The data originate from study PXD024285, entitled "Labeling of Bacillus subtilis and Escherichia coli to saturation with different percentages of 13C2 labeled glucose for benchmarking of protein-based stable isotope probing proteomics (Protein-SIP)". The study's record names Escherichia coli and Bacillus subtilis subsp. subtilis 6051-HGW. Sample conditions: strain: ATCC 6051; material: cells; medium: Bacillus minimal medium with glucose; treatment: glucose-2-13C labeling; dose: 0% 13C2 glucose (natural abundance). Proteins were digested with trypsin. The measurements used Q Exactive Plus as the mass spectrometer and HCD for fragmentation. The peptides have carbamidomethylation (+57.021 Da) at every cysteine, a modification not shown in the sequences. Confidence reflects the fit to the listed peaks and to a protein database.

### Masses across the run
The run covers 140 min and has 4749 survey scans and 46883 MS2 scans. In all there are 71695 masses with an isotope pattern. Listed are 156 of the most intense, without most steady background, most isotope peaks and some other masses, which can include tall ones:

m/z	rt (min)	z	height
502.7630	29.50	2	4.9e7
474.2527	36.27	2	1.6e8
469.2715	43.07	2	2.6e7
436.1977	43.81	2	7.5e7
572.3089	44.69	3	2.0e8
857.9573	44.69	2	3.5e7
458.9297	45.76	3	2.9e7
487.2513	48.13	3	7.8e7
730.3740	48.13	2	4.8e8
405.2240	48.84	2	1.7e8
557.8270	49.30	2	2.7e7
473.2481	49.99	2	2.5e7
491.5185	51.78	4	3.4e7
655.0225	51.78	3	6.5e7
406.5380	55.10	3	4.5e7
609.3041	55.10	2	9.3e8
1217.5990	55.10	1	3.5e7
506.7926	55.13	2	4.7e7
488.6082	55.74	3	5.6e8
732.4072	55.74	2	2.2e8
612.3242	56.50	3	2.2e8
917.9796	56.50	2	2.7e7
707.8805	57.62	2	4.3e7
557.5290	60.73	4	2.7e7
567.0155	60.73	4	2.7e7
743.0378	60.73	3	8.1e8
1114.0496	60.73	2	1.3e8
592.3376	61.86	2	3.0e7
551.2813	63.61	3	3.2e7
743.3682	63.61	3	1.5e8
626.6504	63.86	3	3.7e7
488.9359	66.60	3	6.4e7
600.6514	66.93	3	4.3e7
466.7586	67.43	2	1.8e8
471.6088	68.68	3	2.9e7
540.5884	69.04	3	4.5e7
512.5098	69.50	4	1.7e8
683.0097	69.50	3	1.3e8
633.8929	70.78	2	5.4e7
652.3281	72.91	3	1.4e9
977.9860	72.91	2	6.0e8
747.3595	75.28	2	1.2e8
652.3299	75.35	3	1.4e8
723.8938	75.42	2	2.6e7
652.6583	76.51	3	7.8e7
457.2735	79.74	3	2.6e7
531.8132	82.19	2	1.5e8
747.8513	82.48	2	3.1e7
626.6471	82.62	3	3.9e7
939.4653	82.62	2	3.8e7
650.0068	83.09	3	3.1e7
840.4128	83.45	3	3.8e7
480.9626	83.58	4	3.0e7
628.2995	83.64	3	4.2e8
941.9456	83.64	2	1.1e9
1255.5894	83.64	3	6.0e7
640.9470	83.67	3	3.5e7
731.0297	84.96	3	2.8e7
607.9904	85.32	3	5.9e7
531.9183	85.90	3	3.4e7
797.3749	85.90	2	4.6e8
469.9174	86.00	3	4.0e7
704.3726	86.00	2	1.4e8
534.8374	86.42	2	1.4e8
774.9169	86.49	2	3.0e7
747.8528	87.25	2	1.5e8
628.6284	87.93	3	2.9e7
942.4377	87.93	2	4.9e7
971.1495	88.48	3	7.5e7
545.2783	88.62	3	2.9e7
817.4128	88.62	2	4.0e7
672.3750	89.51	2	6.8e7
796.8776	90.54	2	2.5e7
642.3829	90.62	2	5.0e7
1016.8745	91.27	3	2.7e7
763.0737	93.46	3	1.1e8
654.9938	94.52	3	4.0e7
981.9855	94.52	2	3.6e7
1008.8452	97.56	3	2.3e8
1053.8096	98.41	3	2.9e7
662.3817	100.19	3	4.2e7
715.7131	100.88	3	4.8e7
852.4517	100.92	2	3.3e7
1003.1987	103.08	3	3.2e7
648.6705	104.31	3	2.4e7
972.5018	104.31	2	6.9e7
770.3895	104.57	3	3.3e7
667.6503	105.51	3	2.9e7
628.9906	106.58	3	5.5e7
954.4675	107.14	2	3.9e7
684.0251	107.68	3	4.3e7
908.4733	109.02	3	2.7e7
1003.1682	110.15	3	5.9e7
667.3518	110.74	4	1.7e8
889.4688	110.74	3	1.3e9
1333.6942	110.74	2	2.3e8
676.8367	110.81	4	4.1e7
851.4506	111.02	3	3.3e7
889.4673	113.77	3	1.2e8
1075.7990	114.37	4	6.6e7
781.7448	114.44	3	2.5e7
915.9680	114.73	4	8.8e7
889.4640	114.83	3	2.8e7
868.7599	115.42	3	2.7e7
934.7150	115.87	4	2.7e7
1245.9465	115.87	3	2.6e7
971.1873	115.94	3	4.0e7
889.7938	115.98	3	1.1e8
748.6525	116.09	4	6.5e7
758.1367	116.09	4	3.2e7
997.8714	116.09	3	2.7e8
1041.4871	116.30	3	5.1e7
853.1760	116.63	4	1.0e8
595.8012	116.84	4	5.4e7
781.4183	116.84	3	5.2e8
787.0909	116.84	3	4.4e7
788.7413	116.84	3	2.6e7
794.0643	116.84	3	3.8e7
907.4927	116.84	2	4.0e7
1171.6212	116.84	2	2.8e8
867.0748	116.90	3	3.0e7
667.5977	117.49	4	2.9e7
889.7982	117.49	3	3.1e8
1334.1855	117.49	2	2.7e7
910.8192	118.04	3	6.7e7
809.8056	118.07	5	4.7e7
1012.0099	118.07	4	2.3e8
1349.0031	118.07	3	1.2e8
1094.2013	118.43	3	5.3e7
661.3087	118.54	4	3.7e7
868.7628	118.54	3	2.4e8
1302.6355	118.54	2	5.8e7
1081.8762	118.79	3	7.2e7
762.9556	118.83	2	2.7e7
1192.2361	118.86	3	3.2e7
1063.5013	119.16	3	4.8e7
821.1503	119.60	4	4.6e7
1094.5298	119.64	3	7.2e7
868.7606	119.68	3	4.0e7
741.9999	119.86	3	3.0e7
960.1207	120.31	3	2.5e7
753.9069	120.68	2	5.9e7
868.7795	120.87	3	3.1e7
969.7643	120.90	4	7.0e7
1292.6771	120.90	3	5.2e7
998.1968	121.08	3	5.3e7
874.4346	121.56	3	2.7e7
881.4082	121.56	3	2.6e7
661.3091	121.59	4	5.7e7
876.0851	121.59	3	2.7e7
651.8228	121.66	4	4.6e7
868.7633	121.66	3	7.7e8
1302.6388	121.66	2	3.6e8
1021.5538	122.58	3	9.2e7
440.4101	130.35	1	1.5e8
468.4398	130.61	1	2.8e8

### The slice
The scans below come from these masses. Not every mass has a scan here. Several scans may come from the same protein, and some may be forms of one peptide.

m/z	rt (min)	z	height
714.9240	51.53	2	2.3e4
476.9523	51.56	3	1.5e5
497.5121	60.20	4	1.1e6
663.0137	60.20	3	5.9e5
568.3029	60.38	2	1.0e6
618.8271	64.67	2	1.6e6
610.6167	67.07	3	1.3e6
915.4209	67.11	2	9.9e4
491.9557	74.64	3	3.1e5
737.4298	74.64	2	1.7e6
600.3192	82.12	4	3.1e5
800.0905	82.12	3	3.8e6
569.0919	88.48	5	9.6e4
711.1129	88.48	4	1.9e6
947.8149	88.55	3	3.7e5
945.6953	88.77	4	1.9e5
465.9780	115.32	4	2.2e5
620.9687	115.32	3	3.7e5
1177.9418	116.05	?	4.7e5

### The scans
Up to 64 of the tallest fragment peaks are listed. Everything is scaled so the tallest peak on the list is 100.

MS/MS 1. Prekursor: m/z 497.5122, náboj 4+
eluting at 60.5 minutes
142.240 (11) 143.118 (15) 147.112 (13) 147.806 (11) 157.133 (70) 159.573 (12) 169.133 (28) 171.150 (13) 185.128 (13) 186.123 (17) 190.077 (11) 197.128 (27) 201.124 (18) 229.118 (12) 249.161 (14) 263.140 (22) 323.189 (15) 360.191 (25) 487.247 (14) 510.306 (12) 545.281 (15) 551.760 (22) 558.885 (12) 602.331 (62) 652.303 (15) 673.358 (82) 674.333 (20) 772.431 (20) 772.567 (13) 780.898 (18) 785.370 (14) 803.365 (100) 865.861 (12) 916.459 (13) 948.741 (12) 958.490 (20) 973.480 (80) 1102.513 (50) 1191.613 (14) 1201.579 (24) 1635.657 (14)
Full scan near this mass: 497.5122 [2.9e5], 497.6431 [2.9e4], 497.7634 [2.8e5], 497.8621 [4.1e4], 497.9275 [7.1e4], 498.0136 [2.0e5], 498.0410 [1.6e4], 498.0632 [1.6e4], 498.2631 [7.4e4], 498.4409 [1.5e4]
Call: LAGGKPVYVEGLEENHFK 99%
Source protein: Aspartate aminotransferase (aspB, P53001)
Fragment matches: 147.112 (y1); 157.133 (a2); 169.133 (internal-PV-CO); 185.128 (b2); 186.123 (internal-GK); 197.128 (internal-PV); 201.124 (internal-VE-CO); 229.118 (internal-VE); 263.140 (internal-VY); 360.191 (internal-PVY); 545.281 (y4); 551.760 (y9++); 674.333 (y5); 803.365 (y6); 916.459 (y7); 973.480 (y8); 1102.513 (y9); 1201.579 (y10)

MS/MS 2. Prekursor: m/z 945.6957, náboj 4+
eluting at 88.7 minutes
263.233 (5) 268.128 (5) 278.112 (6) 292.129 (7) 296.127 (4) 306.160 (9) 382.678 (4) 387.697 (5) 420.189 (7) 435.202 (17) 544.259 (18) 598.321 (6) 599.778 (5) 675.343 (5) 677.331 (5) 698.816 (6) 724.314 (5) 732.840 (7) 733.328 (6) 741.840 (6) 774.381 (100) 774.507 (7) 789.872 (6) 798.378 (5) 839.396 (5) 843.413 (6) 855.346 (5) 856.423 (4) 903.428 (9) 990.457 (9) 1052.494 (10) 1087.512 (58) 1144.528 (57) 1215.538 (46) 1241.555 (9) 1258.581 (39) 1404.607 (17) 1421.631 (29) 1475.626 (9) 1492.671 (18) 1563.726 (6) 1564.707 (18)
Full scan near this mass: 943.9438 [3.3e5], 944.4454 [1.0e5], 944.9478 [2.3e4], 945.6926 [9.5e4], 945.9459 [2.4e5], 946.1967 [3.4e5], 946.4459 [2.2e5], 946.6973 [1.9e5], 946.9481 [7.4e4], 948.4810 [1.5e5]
Call: AMTNLASHSTSNPTSIAQYGAIAAYNGPSEPLEEMR 90%
Source protein: Aspartate aminotransferase (aspB, P53001)
Fragment matches: 278.112 (internal-YN); 292.129 (internal-QY); 306.160 (y2); 387.697 (y6++); 420.189 (internal-AQYG); 435.202 (y3); 544.259 (y9++); 598.321 (internal-PTSIAQ); 677.331 (y5); 698.816 (b14-NH3++); 741.840 (b15-H2O++); 774.381 (y6); 798.378 (b16-H2O++); 903.428 (y7); 990.457 (y8); 1052.494 (b21++); 1087.512 (y9); 1144.528 (y10); 1215.538 (b12); 1241.555 (y11-NH3); 1258.581 (y11); 1404.607 (y12-NH3); 1421.631 (y12); 1475.626 (y13-NH3); 1492.671 (y13); 1563.726 (y14)

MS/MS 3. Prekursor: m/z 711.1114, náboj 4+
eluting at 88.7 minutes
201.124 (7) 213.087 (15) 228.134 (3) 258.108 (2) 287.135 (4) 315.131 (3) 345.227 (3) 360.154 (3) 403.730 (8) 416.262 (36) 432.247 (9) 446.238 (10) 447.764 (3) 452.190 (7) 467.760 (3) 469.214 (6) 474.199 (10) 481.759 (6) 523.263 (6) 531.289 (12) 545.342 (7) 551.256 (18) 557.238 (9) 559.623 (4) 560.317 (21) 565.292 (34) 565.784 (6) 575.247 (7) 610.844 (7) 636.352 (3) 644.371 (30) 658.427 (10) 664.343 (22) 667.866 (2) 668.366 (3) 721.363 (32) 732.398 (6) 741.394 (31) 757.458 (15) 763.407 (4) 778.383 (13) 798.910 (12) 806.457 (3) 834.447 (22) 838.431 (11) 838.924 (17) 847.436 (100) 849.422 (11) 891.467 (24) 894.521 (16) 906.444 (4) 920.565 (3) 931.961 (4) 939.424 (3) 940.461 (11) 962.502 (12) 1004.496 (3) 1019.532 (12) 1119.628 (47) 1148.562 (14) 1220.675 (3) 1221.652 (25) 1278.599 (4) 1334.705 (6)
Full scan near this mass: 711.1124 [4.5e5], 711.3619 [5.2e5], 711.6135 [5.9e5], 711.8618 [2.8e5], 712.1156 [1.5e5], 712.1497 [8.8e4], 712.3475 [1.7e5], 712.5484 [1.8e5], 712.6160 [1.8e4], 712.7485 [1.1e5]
Call: AAGHDVIGLGAGEPDFNTPQHIIDAAVR 99%
Source protein: Aspartate aminotransferase (aspB, P53001)
Fragment matches: 213.087 (internal-PD); 228.134 (internal-GLG); 258.108 (internal-AGE); 315.131 (internal-GAGE); 345.227 (y3); 360.154 (internal-PDF); 416.262 (y4); 446.238 (b10++); 447.764 (y8++); 452.190 (b5); 474.199 (internal-PDFN); 481.759 (b11++); 523.263 (a6); 531.289 (y5); 551.256 (b6); 560.317 (y10++); 565.292 (y15+++); 565.784 (b13-H2O++); 575.247 (internal-PDFNT); 610.844 (y11++); 644.371 (y6); 664.343 (b7); 667.866 (y12++); 668.366 (y12++ M+1); 721.363 (b8); 732.398 (y13-H2O++); 741.394 (y13++); 757.458 (y7); 798.910 (y14++); 806.457 (a9); 834.447 (b9); 838.431 (y15-H2O++); 838.924 (y15-NH3++); 847.436 (y15++); 891.467 (b10); 894.521 (y8); 931.961 (y17-NH3++); 940.461 (y17++); 962.502 (b11); 1004.496 (y19++); 1019.532 (b12); 1119.628 (y10); 1148.562 (b13); 1220.675 (y11); 1334.705 (y12)

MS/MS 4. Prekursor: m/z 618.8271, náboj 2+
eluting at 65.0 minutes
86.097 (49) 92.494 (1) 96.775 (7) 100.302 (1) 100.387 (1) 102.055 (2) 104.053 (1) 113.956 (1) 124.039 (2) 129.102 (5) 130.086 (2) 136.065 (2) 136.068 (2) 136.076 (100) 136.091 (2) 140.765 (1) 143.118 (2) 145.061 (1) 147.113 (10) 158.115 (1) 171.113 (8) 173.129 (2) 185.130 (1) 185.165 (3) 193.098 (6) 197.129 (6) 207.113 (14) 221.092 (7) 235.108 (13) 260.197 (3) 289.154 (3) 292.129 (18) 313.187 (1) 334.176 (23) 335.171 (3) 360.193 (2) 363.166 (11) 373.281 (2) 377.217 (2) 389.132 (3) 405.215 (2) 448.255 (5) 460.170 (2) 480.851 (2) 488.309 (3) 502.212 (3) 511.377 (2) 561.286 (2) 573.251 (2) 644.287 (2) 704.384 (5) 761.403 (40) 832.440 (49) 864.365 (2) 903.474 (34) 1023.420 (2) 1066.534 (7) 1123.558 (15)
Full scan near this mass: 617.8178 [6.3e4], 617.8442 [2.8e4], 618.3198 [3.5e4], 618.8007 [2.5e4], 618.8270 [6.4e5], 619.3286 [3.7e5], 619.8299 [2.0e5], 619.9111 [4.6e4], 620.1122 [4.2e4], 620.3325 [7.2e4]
Call: IGYAAGSEDIIK 99%
Source protein: Aspartate aminotransferase (aspB, P53001)
Fragment matches: 86.097 (immonium L/I); 102.055 (immonium E); 129.102 (y1-H2O); 130.086 (y1-NH3); 136.076 (immonium Y); 143.118 (a2); 145.061 (internal-GS); 147.113 (y1); 171.113 (b2); 193.098 (internal-GY-CO); 207.113 (internal-YA-CO); 221.092 (internal-GY); 235.108 (internal-YA); 260.197 (y2); 292.129 (internal-GYA); 334.176 (b3); 363.166 (internal-GYAA); 373.281 (y3); 377.217 (a4); 389.132 (internal-GSED); 405.215 (b4); 488.309 (y4); 704.384 (y6); 761.403 (y7); 832.440 (y8); 864.365 (b9); 903.474 (y9); 1066.534 (y10); 1123.558 (y11)

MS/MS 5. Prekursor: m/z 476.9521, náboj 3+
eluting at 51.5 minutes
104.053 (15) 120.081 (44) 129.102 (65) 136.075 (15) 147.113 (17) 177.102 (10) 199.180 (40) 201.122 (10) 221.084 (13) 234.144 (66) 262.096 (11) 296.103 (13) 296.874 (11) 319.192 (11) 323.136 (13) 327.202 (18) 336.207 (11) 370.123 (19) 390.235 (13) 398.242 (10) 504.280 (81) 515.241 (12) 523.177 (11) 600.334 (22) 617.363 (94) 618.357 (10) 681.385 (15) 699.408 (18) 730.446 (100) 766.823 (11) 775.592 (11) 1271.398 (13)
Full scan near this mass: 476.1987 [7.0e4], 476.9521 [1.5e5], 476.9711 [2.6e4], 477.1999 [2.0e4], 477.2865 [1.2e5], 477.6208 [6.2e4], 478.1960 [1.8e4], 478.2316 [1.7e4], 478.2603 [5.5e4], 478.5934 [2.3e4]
Call: LKEQTVIINGVSK 99%
Source protein: Aspartate aminotransferase (aspB, P53001)
Fragment matches: 129.102 (y1-H2O); 147.113 (y1); 201.122 (internal-TV); 234.144 (y2); 390.235 (y4); 398.242 (internal-IING); 504.280 (y5); 600.334 (b5); 617.363 (y6); 681.385 (b6-H2O); 699.408 (b6); 730.446 (y7)

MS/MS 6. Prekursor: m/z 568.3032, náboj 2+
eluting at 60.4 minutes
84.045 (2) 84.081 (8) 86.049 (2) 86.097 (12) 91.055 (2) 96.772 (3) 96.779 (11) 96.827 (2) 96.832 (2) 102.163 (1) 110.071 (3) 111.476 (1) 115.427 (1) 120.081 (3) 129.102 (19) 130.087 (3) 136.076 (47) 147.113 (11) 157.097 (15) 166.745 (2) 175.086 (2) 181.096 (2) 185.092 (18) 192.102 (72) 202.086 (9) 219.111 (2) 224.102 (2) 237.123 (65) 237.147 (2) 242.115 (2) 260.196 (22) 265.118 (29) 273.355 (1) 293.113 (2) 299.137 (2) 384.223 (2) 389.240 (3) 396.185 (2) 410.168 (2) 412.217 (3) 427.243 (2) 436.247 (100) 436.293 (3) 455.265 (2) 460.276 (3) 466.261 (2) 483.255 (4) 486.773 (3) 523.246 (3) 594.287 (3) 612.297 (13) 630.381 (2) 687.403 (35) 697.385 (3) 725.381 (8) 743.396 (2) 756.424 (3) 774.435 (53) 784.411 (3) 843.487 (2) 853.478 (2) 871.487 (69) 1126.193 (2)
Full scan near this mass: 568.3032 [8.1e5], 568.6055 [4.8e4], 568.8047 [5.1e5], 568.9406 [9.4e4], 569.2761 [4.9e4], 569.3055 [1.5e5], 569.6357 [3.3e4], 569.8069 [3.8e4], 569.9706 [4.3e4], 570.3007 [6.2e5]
Call: YTPSGGLAELK 99%
Source protein: Aspartate aminotransferase (aspB, P53001)
Fragment matches: 84.045 (immonium E-H2O); 84.081 (immonium K-NH3); 86.097 (immonium L/I); 129.102 (y1-H2O); 130.087 (y1-NH3); 136.076 (immonium Y); 147.113 (y1); 157.097 (internal-PS-CO); 185.092 (internal-PS); 224.102 (internal-PSG-H2O); 237.123 (a2); 242.115 (internal-PSG); 260.196 (y2); 265.118 (b2); 299.137 (internal-PSGG); 389.240 (y3); 412.217 (internal-PSGGL); 427.243 (y9-H2O++); 436.247 (y9++); 460.276 (y4); 483.255 (internal-PSGGLA); 486.773 (y10++); 630.381 (y6); 687.403 (y7); 756.424 (y8-H2O); 774.435 (y8); 853.478 (y9-H2O); 871.487 (y9)

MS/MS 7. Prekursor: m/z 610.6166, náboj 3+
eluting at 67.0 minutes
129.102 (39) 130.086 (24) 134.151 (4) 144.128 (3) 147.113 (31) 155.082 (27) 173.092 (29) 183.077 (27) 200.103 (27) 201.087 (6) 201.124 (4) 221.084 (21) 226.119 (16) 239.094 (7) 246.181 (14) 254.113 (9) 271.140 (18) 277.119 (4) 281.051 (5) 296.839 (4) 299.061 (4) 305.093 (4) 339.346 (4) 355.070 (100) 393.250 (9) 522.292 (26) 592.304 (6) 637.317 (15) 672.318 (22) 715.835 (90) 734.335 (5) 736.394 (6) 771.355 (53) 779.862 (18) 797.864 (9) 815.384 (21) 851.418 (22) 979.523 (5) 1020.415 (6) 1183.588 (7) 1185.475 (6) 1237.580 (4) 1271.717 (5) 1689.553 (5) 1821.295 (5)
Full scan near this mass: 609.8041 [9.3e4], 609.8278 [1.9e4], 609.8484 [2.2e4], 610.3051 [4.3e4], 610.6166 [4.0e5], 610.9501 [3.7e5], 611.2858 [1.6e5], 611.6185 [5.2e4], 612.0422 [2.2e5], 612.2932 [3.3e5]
Call: EAAQSCGFKDVDEFVK 99%
Source protein: Aspartate aminotransferase (aspB, P53001)
Fragment matches: 129.102 (y1-H2O); 130.086 (y1-NH3); 147.113 (y1); 173.092 (a2); 183.077 (b2-H2O); 200.103 (internal-AQ); 201.087 (b2); 246.181 (y2); 254.113 (b3-H2O); 271.140 (internal-AAQ); 277.119 (internal-EF); 305.093 (internal-SCG); 393.250 (y3); 522.292 (y4); 592.304 (y10++); 637.317 (y5); 672.318 (y11++); 715.835 (y12++); 736.394 (y6); 771.355 (y13-NH3++); 779.862 (y13++); 815.384 (y14++); 851.418 (y7); 1183.588 (y10)

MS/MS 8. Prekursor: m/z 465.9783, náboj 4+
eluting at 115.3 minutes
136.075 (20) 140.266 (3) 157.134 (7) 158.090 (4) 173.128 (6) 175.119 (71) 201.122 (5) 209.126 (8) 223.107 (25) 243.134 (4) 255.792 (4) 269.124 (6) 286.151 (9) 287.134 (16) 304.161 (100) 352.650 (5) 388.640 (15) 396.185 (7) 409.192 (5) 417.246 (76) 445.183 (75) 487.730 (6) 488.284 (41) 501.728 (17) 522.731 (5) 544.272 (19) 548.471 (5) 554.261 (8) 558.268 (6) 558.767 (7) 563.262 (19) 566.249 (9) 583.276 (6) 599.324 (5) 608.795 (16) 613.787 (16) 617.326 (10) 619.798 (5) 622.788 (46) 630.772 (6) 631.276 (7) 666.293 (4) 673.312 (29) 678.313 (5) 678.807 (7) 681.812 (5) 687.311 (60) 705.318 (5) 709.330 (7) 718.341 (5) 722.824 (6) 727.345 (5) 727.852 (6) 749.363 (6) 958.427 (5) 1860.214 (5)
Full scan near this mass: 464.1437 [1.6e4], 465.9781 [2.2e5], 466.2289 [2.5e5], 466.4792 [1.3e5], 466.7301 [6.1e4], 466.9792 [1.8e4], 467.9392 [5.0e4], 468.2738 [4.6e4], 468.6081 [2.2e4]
Call: LSYATSLDLLEEAIER with a calcium ion in place of two protons (+37.947 Da) (unlocalised) 90%
Source protein: Aspartate aminotransferase (aspB, P53001)
Fragment matches: 136.075 (immonium Y); 158.090 (y1-NH3); 173.128 (a2); 175.119 (y1); 201.122 (b2); 209.126 (y3++); 243.134 (internal-LE); 286.151 (y2-H2O); 287.134 (y2-NH3); 304.161 (y2); 417.246 (y3); 488.284 (y4); 554.261 (y9-H2O++); 563.262 (y9++); 617.326 (y5); 619.798 (y10++); 705.318 (y12-NH3++); 749.363 (y13++)

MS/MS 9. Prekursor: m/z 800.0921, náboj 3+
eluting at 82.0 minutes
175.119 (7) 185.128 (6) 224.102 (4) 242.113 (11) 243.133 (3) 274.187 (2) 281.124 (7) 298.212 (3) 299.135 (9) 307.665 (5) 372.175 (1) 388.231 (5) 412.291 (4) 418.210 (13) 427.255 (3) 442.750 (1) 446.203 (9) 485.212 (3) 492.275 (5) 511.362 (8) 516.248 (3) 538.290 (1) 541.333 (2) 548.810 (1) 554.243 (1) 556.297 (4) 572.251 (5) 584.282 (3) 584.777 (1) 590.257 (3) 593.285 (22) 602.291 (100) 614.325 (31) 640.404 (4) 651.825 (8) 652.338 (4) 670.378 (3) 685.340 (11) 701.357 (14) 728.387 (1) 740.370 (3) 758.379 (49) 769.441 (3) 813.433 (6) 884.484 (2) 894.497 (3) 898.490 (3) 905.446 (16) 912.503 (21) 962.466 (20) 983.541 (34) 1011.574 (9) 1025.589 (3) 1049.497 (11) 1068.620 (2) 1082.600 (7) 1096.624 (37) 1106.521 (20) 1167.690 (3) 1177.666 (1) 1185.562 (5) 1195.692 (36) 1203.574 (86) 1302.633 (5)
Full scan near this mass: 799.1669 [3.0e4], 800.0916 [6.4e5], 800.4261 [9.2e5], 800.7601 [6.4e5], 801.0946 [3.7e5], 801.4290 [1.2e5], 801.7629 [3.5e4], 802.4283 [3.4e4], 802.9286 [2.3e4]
Call: ALLEEEKVAIVPGSGFGSPENVR 99%
Source protein: Aspartate aminotransferase (aspB, P53001)
Fragment matches: 175.119 (y1); 185.128 (b2); 224.102 (internal-PGS-H2O); 242.113 (internal-PGS); 243.133 (internal-LE); 274.187 (y2); 298.212 (b3); 299.135 (internal-PGSG); 307.665 (y5++); 372.175 (internal-LEE); 388.231 (y3); 412.291 (internal-KVAI); 427.255 (b4); 446.203 (internal-PGSGF); 492.275 (b9++); 516.248 (y10-H2O++); 538.290 (b5-H2O); 548.810 (b10++); 556.297 (b5); 593.285 (y12-H2O++); 602.291 (y12++); 614.325 (y5); 651.825 (y13++); 685.340 (b6); 701.357 (y6); 740.370 (y7-H2O); 758.379 (y7); 813.433 (b7); 894.497 (b8-H2O); 905.446 (y8); 912.503 (b8); 962.466 (y9); 983.541 (b9); 1049.497 (y10); 1096.624 (b10); 1106.521 (y11); 1167.690 (a11); 1185.562 (y12-H2O); 1195.692 (b11); 1203.574 (y12); 1302.633 (y13)

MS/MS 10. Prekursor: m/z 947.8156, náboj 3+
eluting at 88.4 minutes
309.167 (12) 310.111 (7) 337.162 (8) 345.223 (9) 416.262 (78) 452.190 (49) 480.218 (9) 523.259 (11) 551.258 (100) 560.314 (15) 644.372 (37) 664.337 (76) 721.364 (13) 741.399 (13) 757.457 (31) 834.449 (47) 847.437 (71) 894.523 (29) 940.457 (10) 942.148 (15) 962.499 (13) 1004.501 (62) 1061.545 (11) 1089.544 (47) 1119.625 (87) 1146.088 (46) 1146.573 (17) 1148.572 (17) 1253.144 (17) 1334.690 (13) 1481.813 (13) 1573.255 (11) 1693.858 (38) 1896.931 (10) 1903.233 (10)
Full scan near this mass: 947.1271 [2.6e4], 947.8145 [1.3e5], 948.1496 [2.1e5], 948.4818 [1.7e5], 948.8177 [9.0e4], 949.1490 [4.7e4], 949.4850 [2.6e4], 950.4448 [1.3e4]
The same neutral mass as scan 3, in a different charge state and at about the same time. Shared peaks include scan 3's y7, y8, y10, y10++, y13++, y15++, y17++ and y19++.
Call: AAGHDVIGLGAGEPDFNTPQHIIDAAVR 99%
Source protein: Aspartate aminotransferase (aspB, P53001)
Fragment matches: 309.167 (a4); 337.162 (b4); 345.223 (y3); 416.262 (y4); 452.190 (b5); 523.259 (a6); 551.258 (b6); 560.314 (y10++); 644.372 (y6); 664.337 (b7); 721.364 (b8); 741.399 (y13++); 757.457 (y7); 834.449 (b9); 847.437 (y15++); 894.523 (y8); 940.457 (y17++); 942.148 (precursor-NH3+++); 962.499 (b11); 1004.501 (y19++); 1089.544 (y21++); 1119.625 (y10); 1146.088 (y22++); 1148.572 (b13); 1253.144 (y24++); 1693.858 (y15)

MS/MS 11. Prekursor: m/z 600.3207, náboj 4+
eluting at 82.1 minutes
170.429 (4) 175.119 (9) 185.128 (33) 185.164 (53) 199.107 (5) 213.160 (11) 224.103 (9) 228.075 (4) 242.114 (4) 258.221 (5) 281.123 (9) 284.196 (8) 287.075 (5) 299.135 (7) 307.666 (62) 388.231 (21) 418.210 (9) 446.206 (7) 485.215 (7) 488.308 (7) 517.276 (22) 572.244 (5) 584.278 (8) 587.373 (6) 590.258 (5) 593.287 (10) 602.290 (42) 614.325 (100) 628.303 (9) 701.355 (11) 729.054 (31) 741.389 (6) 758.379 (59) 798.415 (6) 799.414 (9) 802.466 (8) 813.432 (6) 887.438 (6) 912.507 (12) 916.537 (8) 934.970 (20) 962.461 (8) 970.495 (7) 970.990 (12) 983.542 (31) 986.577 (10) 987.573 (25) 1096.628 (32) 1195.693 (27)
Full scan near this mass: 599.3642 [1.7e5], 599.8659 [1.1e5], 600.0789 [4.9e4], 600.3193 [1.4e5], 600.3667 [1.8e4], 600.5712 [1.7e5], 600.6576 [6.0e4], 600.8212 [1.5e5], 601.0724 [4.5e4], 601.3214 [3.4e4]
Same neutral mass as scan 9, in a different charge state and at about the same time. Recurring here: scan 9's y1, y3, y5, y5++, y6, y7, y9 and y12++.
Call: ALLEEEKVAIVPGSGFGSPENVR 99%
Source protein: Aspartate aminotransferase (aspB, P53001)
Fragment matches: 175.119 (y1); 185.128 (b2); 185.164 (internal-IV-CO); 213.160 (internal-IV); 224.103 (internal-PGS-H2O); 242.114 (internal-PGS); 284.196 (internal-VAI); 299.135 (internal-PGSG); 307.666 (y5++); 388.231 (y3); 446.206 (internal-PGSGF); 517.276 (y4); 593.287 (y12-H2O++); 602.290 (y12++); 614.325 (y5); 701.355 (y6); 758.379 (y7); 813.432 (b7); 887.438 (y8-H2O); 912.507 (b8); 962.461 (y9); 983.542 (b9); 1096.628 (b10); 1195.693 (b11)

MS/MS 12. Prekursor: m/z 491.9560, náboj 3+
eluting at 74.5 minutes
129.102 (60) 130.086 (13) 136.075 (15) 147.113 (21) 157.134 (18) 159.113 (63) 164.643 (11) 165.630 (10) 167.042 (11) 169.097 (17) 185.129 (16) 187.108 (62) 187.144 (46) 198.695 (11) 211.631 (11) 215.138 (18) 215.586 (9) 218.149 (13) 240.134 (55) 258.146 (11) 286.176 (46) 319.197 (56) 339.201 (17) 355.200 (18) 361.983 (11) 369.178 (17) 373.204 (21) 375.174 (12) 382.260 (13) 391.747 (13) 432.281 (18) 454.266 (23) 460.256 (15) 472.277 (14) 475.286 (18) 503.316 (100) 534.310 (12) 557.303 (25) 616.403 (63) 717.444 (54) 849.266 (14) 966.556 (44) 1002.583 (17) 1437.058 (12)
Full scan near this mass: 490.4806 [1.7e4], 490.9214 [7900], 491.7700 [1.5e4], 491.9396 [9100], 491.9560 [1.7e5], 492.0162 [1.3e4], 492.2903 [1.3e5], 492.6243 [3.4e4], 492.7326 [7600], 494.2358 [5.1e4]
Call: VSALTPSTTLAITAK 99%
Source protein: Aspartate aminotransferase (aspB, P53001)
Fragment matches: 129.102 (y1-H2O); 130.086 (y1-NH3); 147.113 (y1); 157.134 (internal-AL-CO); 159.113 (a2); 169.097 (b2-H2O); 185.129 (internal-AL); 187.108 (b2); 187.144 (internal-LT-CO); 215.138 (internal-LT); 218.149 (y2); 240.134 (b3-H2O); 258.146 (b3); 286.176 (internal-ALT); 319.197 (y3); 432.281 (y4); 454.266 (b5-H2O); 472.277 (b5); 503.316 (y5); 616.403 (y6); 717.444 (y7); 1002.583 (y10)

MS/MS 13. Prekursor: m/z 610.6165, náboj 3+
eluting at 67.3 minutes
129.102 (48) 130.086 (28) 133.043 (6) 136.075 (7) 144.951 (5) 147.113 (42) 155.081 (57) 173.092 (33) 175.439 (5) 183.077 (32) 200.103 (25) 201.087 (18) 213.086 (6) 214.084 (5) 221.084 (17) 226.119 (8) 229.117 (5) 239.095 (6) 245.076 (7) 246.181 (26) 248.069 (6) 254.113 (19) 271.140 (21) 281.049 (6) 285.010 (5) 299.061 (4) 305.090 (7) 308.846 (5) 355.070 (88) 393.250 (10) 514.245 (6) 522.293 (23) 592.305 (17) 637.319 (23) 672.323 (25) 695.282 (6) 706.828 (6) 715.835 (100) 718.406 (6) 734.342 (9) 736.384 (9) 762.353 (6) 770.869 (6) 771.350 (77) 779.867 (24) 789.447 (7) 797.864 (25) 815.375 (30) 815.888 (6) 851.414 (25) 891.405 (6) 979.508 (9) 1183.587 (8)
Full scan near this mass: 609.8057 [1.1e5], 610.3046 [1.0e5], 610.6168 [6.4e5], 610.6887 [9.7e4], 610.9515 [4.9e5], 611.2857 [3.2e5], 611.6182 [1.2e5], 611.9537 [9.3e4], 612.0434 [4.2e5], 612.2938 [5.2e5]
Same precursor as scan 7 and at about the same time. Recurring here: that scan's y6, y7, y10, y10++, y11++, y12++, y13++ and y14++.
Call: EAAQSCGFKDVDEFVK 99%
Source protein: Aspartate aminotransferase (aspB, P53001)
Fragment matches: 129.102 (y1-H2O); 130.086 (y1-NH3); 133.043 (immonium C(cam)); 147.113 (y1); 173.092 (a2); 183.077 (b2-H2O); 200.103 (internal-AQ); 201.087 (b2); 245.076 (internal-DE); 246.181 (y2); 248.069 (internal-SC); 254.113 (b3-H2O); 271.140 (internal-AAQ); 305.090 (internal-SCG); 393.250 (y3); 522.293 (y4); 592.305 (y10++); 637.319 (y5); 672.323 (y11++); 706.828 (y12-H2O++); 715.835 (y12++); 736.384 (y6); 771.350 (y13-NH3++); 779.867 (y13++); 815.375 (y14++); 851.414 (y7); 979.508 (y8); 1183.587 (y10)

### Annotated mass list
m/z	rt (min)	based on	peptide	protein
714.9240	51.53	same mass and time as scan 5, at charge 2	LKEQTVIINGVSK	aspB
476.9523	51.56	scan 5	LKEQTVIINGVSK	aspB
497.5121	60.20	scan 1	LAGGKPVYVEGLEENHFK	aspB
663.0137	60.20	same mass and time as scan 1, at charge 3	LAGGKPVYVEGLEENHFK	aspB
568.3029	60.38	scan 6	YTPSGGLAELK	aspB
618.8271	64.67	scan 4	IGYAAGSEDIIK	aspB
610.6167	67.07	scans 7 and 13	EAAQSCGFKDVDEFVK	aspB
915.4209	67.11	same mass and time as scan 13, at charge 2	EAAQSCGFKDVDEFVK	aspB
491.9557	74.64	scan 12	VSALTPSTTLAITAK	aspB
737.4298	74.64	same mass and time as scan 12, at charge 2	VSALTPSTTLAITAK	aspB
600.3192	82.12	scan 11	ALLEEEKVAIVPGSGFGSPENVR	aspB
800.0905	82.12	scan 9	ALLEEEKVAIVPGSGFGSPENVR	aspB
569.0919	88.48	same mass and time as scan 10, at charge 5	AAGHDVIGLGAGEPDFNTPQHIIDAAVR	aspB
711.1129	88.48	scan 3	AAGHDVIGLGAGEPDFNTPQHIIDAAVR	aspB
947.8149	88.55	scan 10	AAGHDVIGLGAGEPDFNTPQHIIDAAVR	aspB
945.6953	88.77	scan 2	AMTNLASHSTSNPTSIAQYGAIAAYNGPSEPLEEMR	aspB
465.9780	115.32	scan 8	LSYATSLDLLEEAIER with a calcium ion in place of two protons (+37.947 Da); the site is not settled	aspB
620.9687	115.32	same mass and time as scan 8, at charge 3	LSYATSLDLLEEAIER plus a calcium ion in place of two protons (+37.947 Da), site not determined	aspB
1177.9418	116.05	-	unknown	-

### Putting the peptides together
- Scans 1, 2, 3, 4, 5, 6, 7, 8, 9, 10, 11, 12 and 13: 10 peptides of Aspartate aminotransferase (aspB, P53001). These scans cover residues 7-21, 27-54, 63-73, 133-150, 225-237, 246-293 and 330-384 of its 393 residues.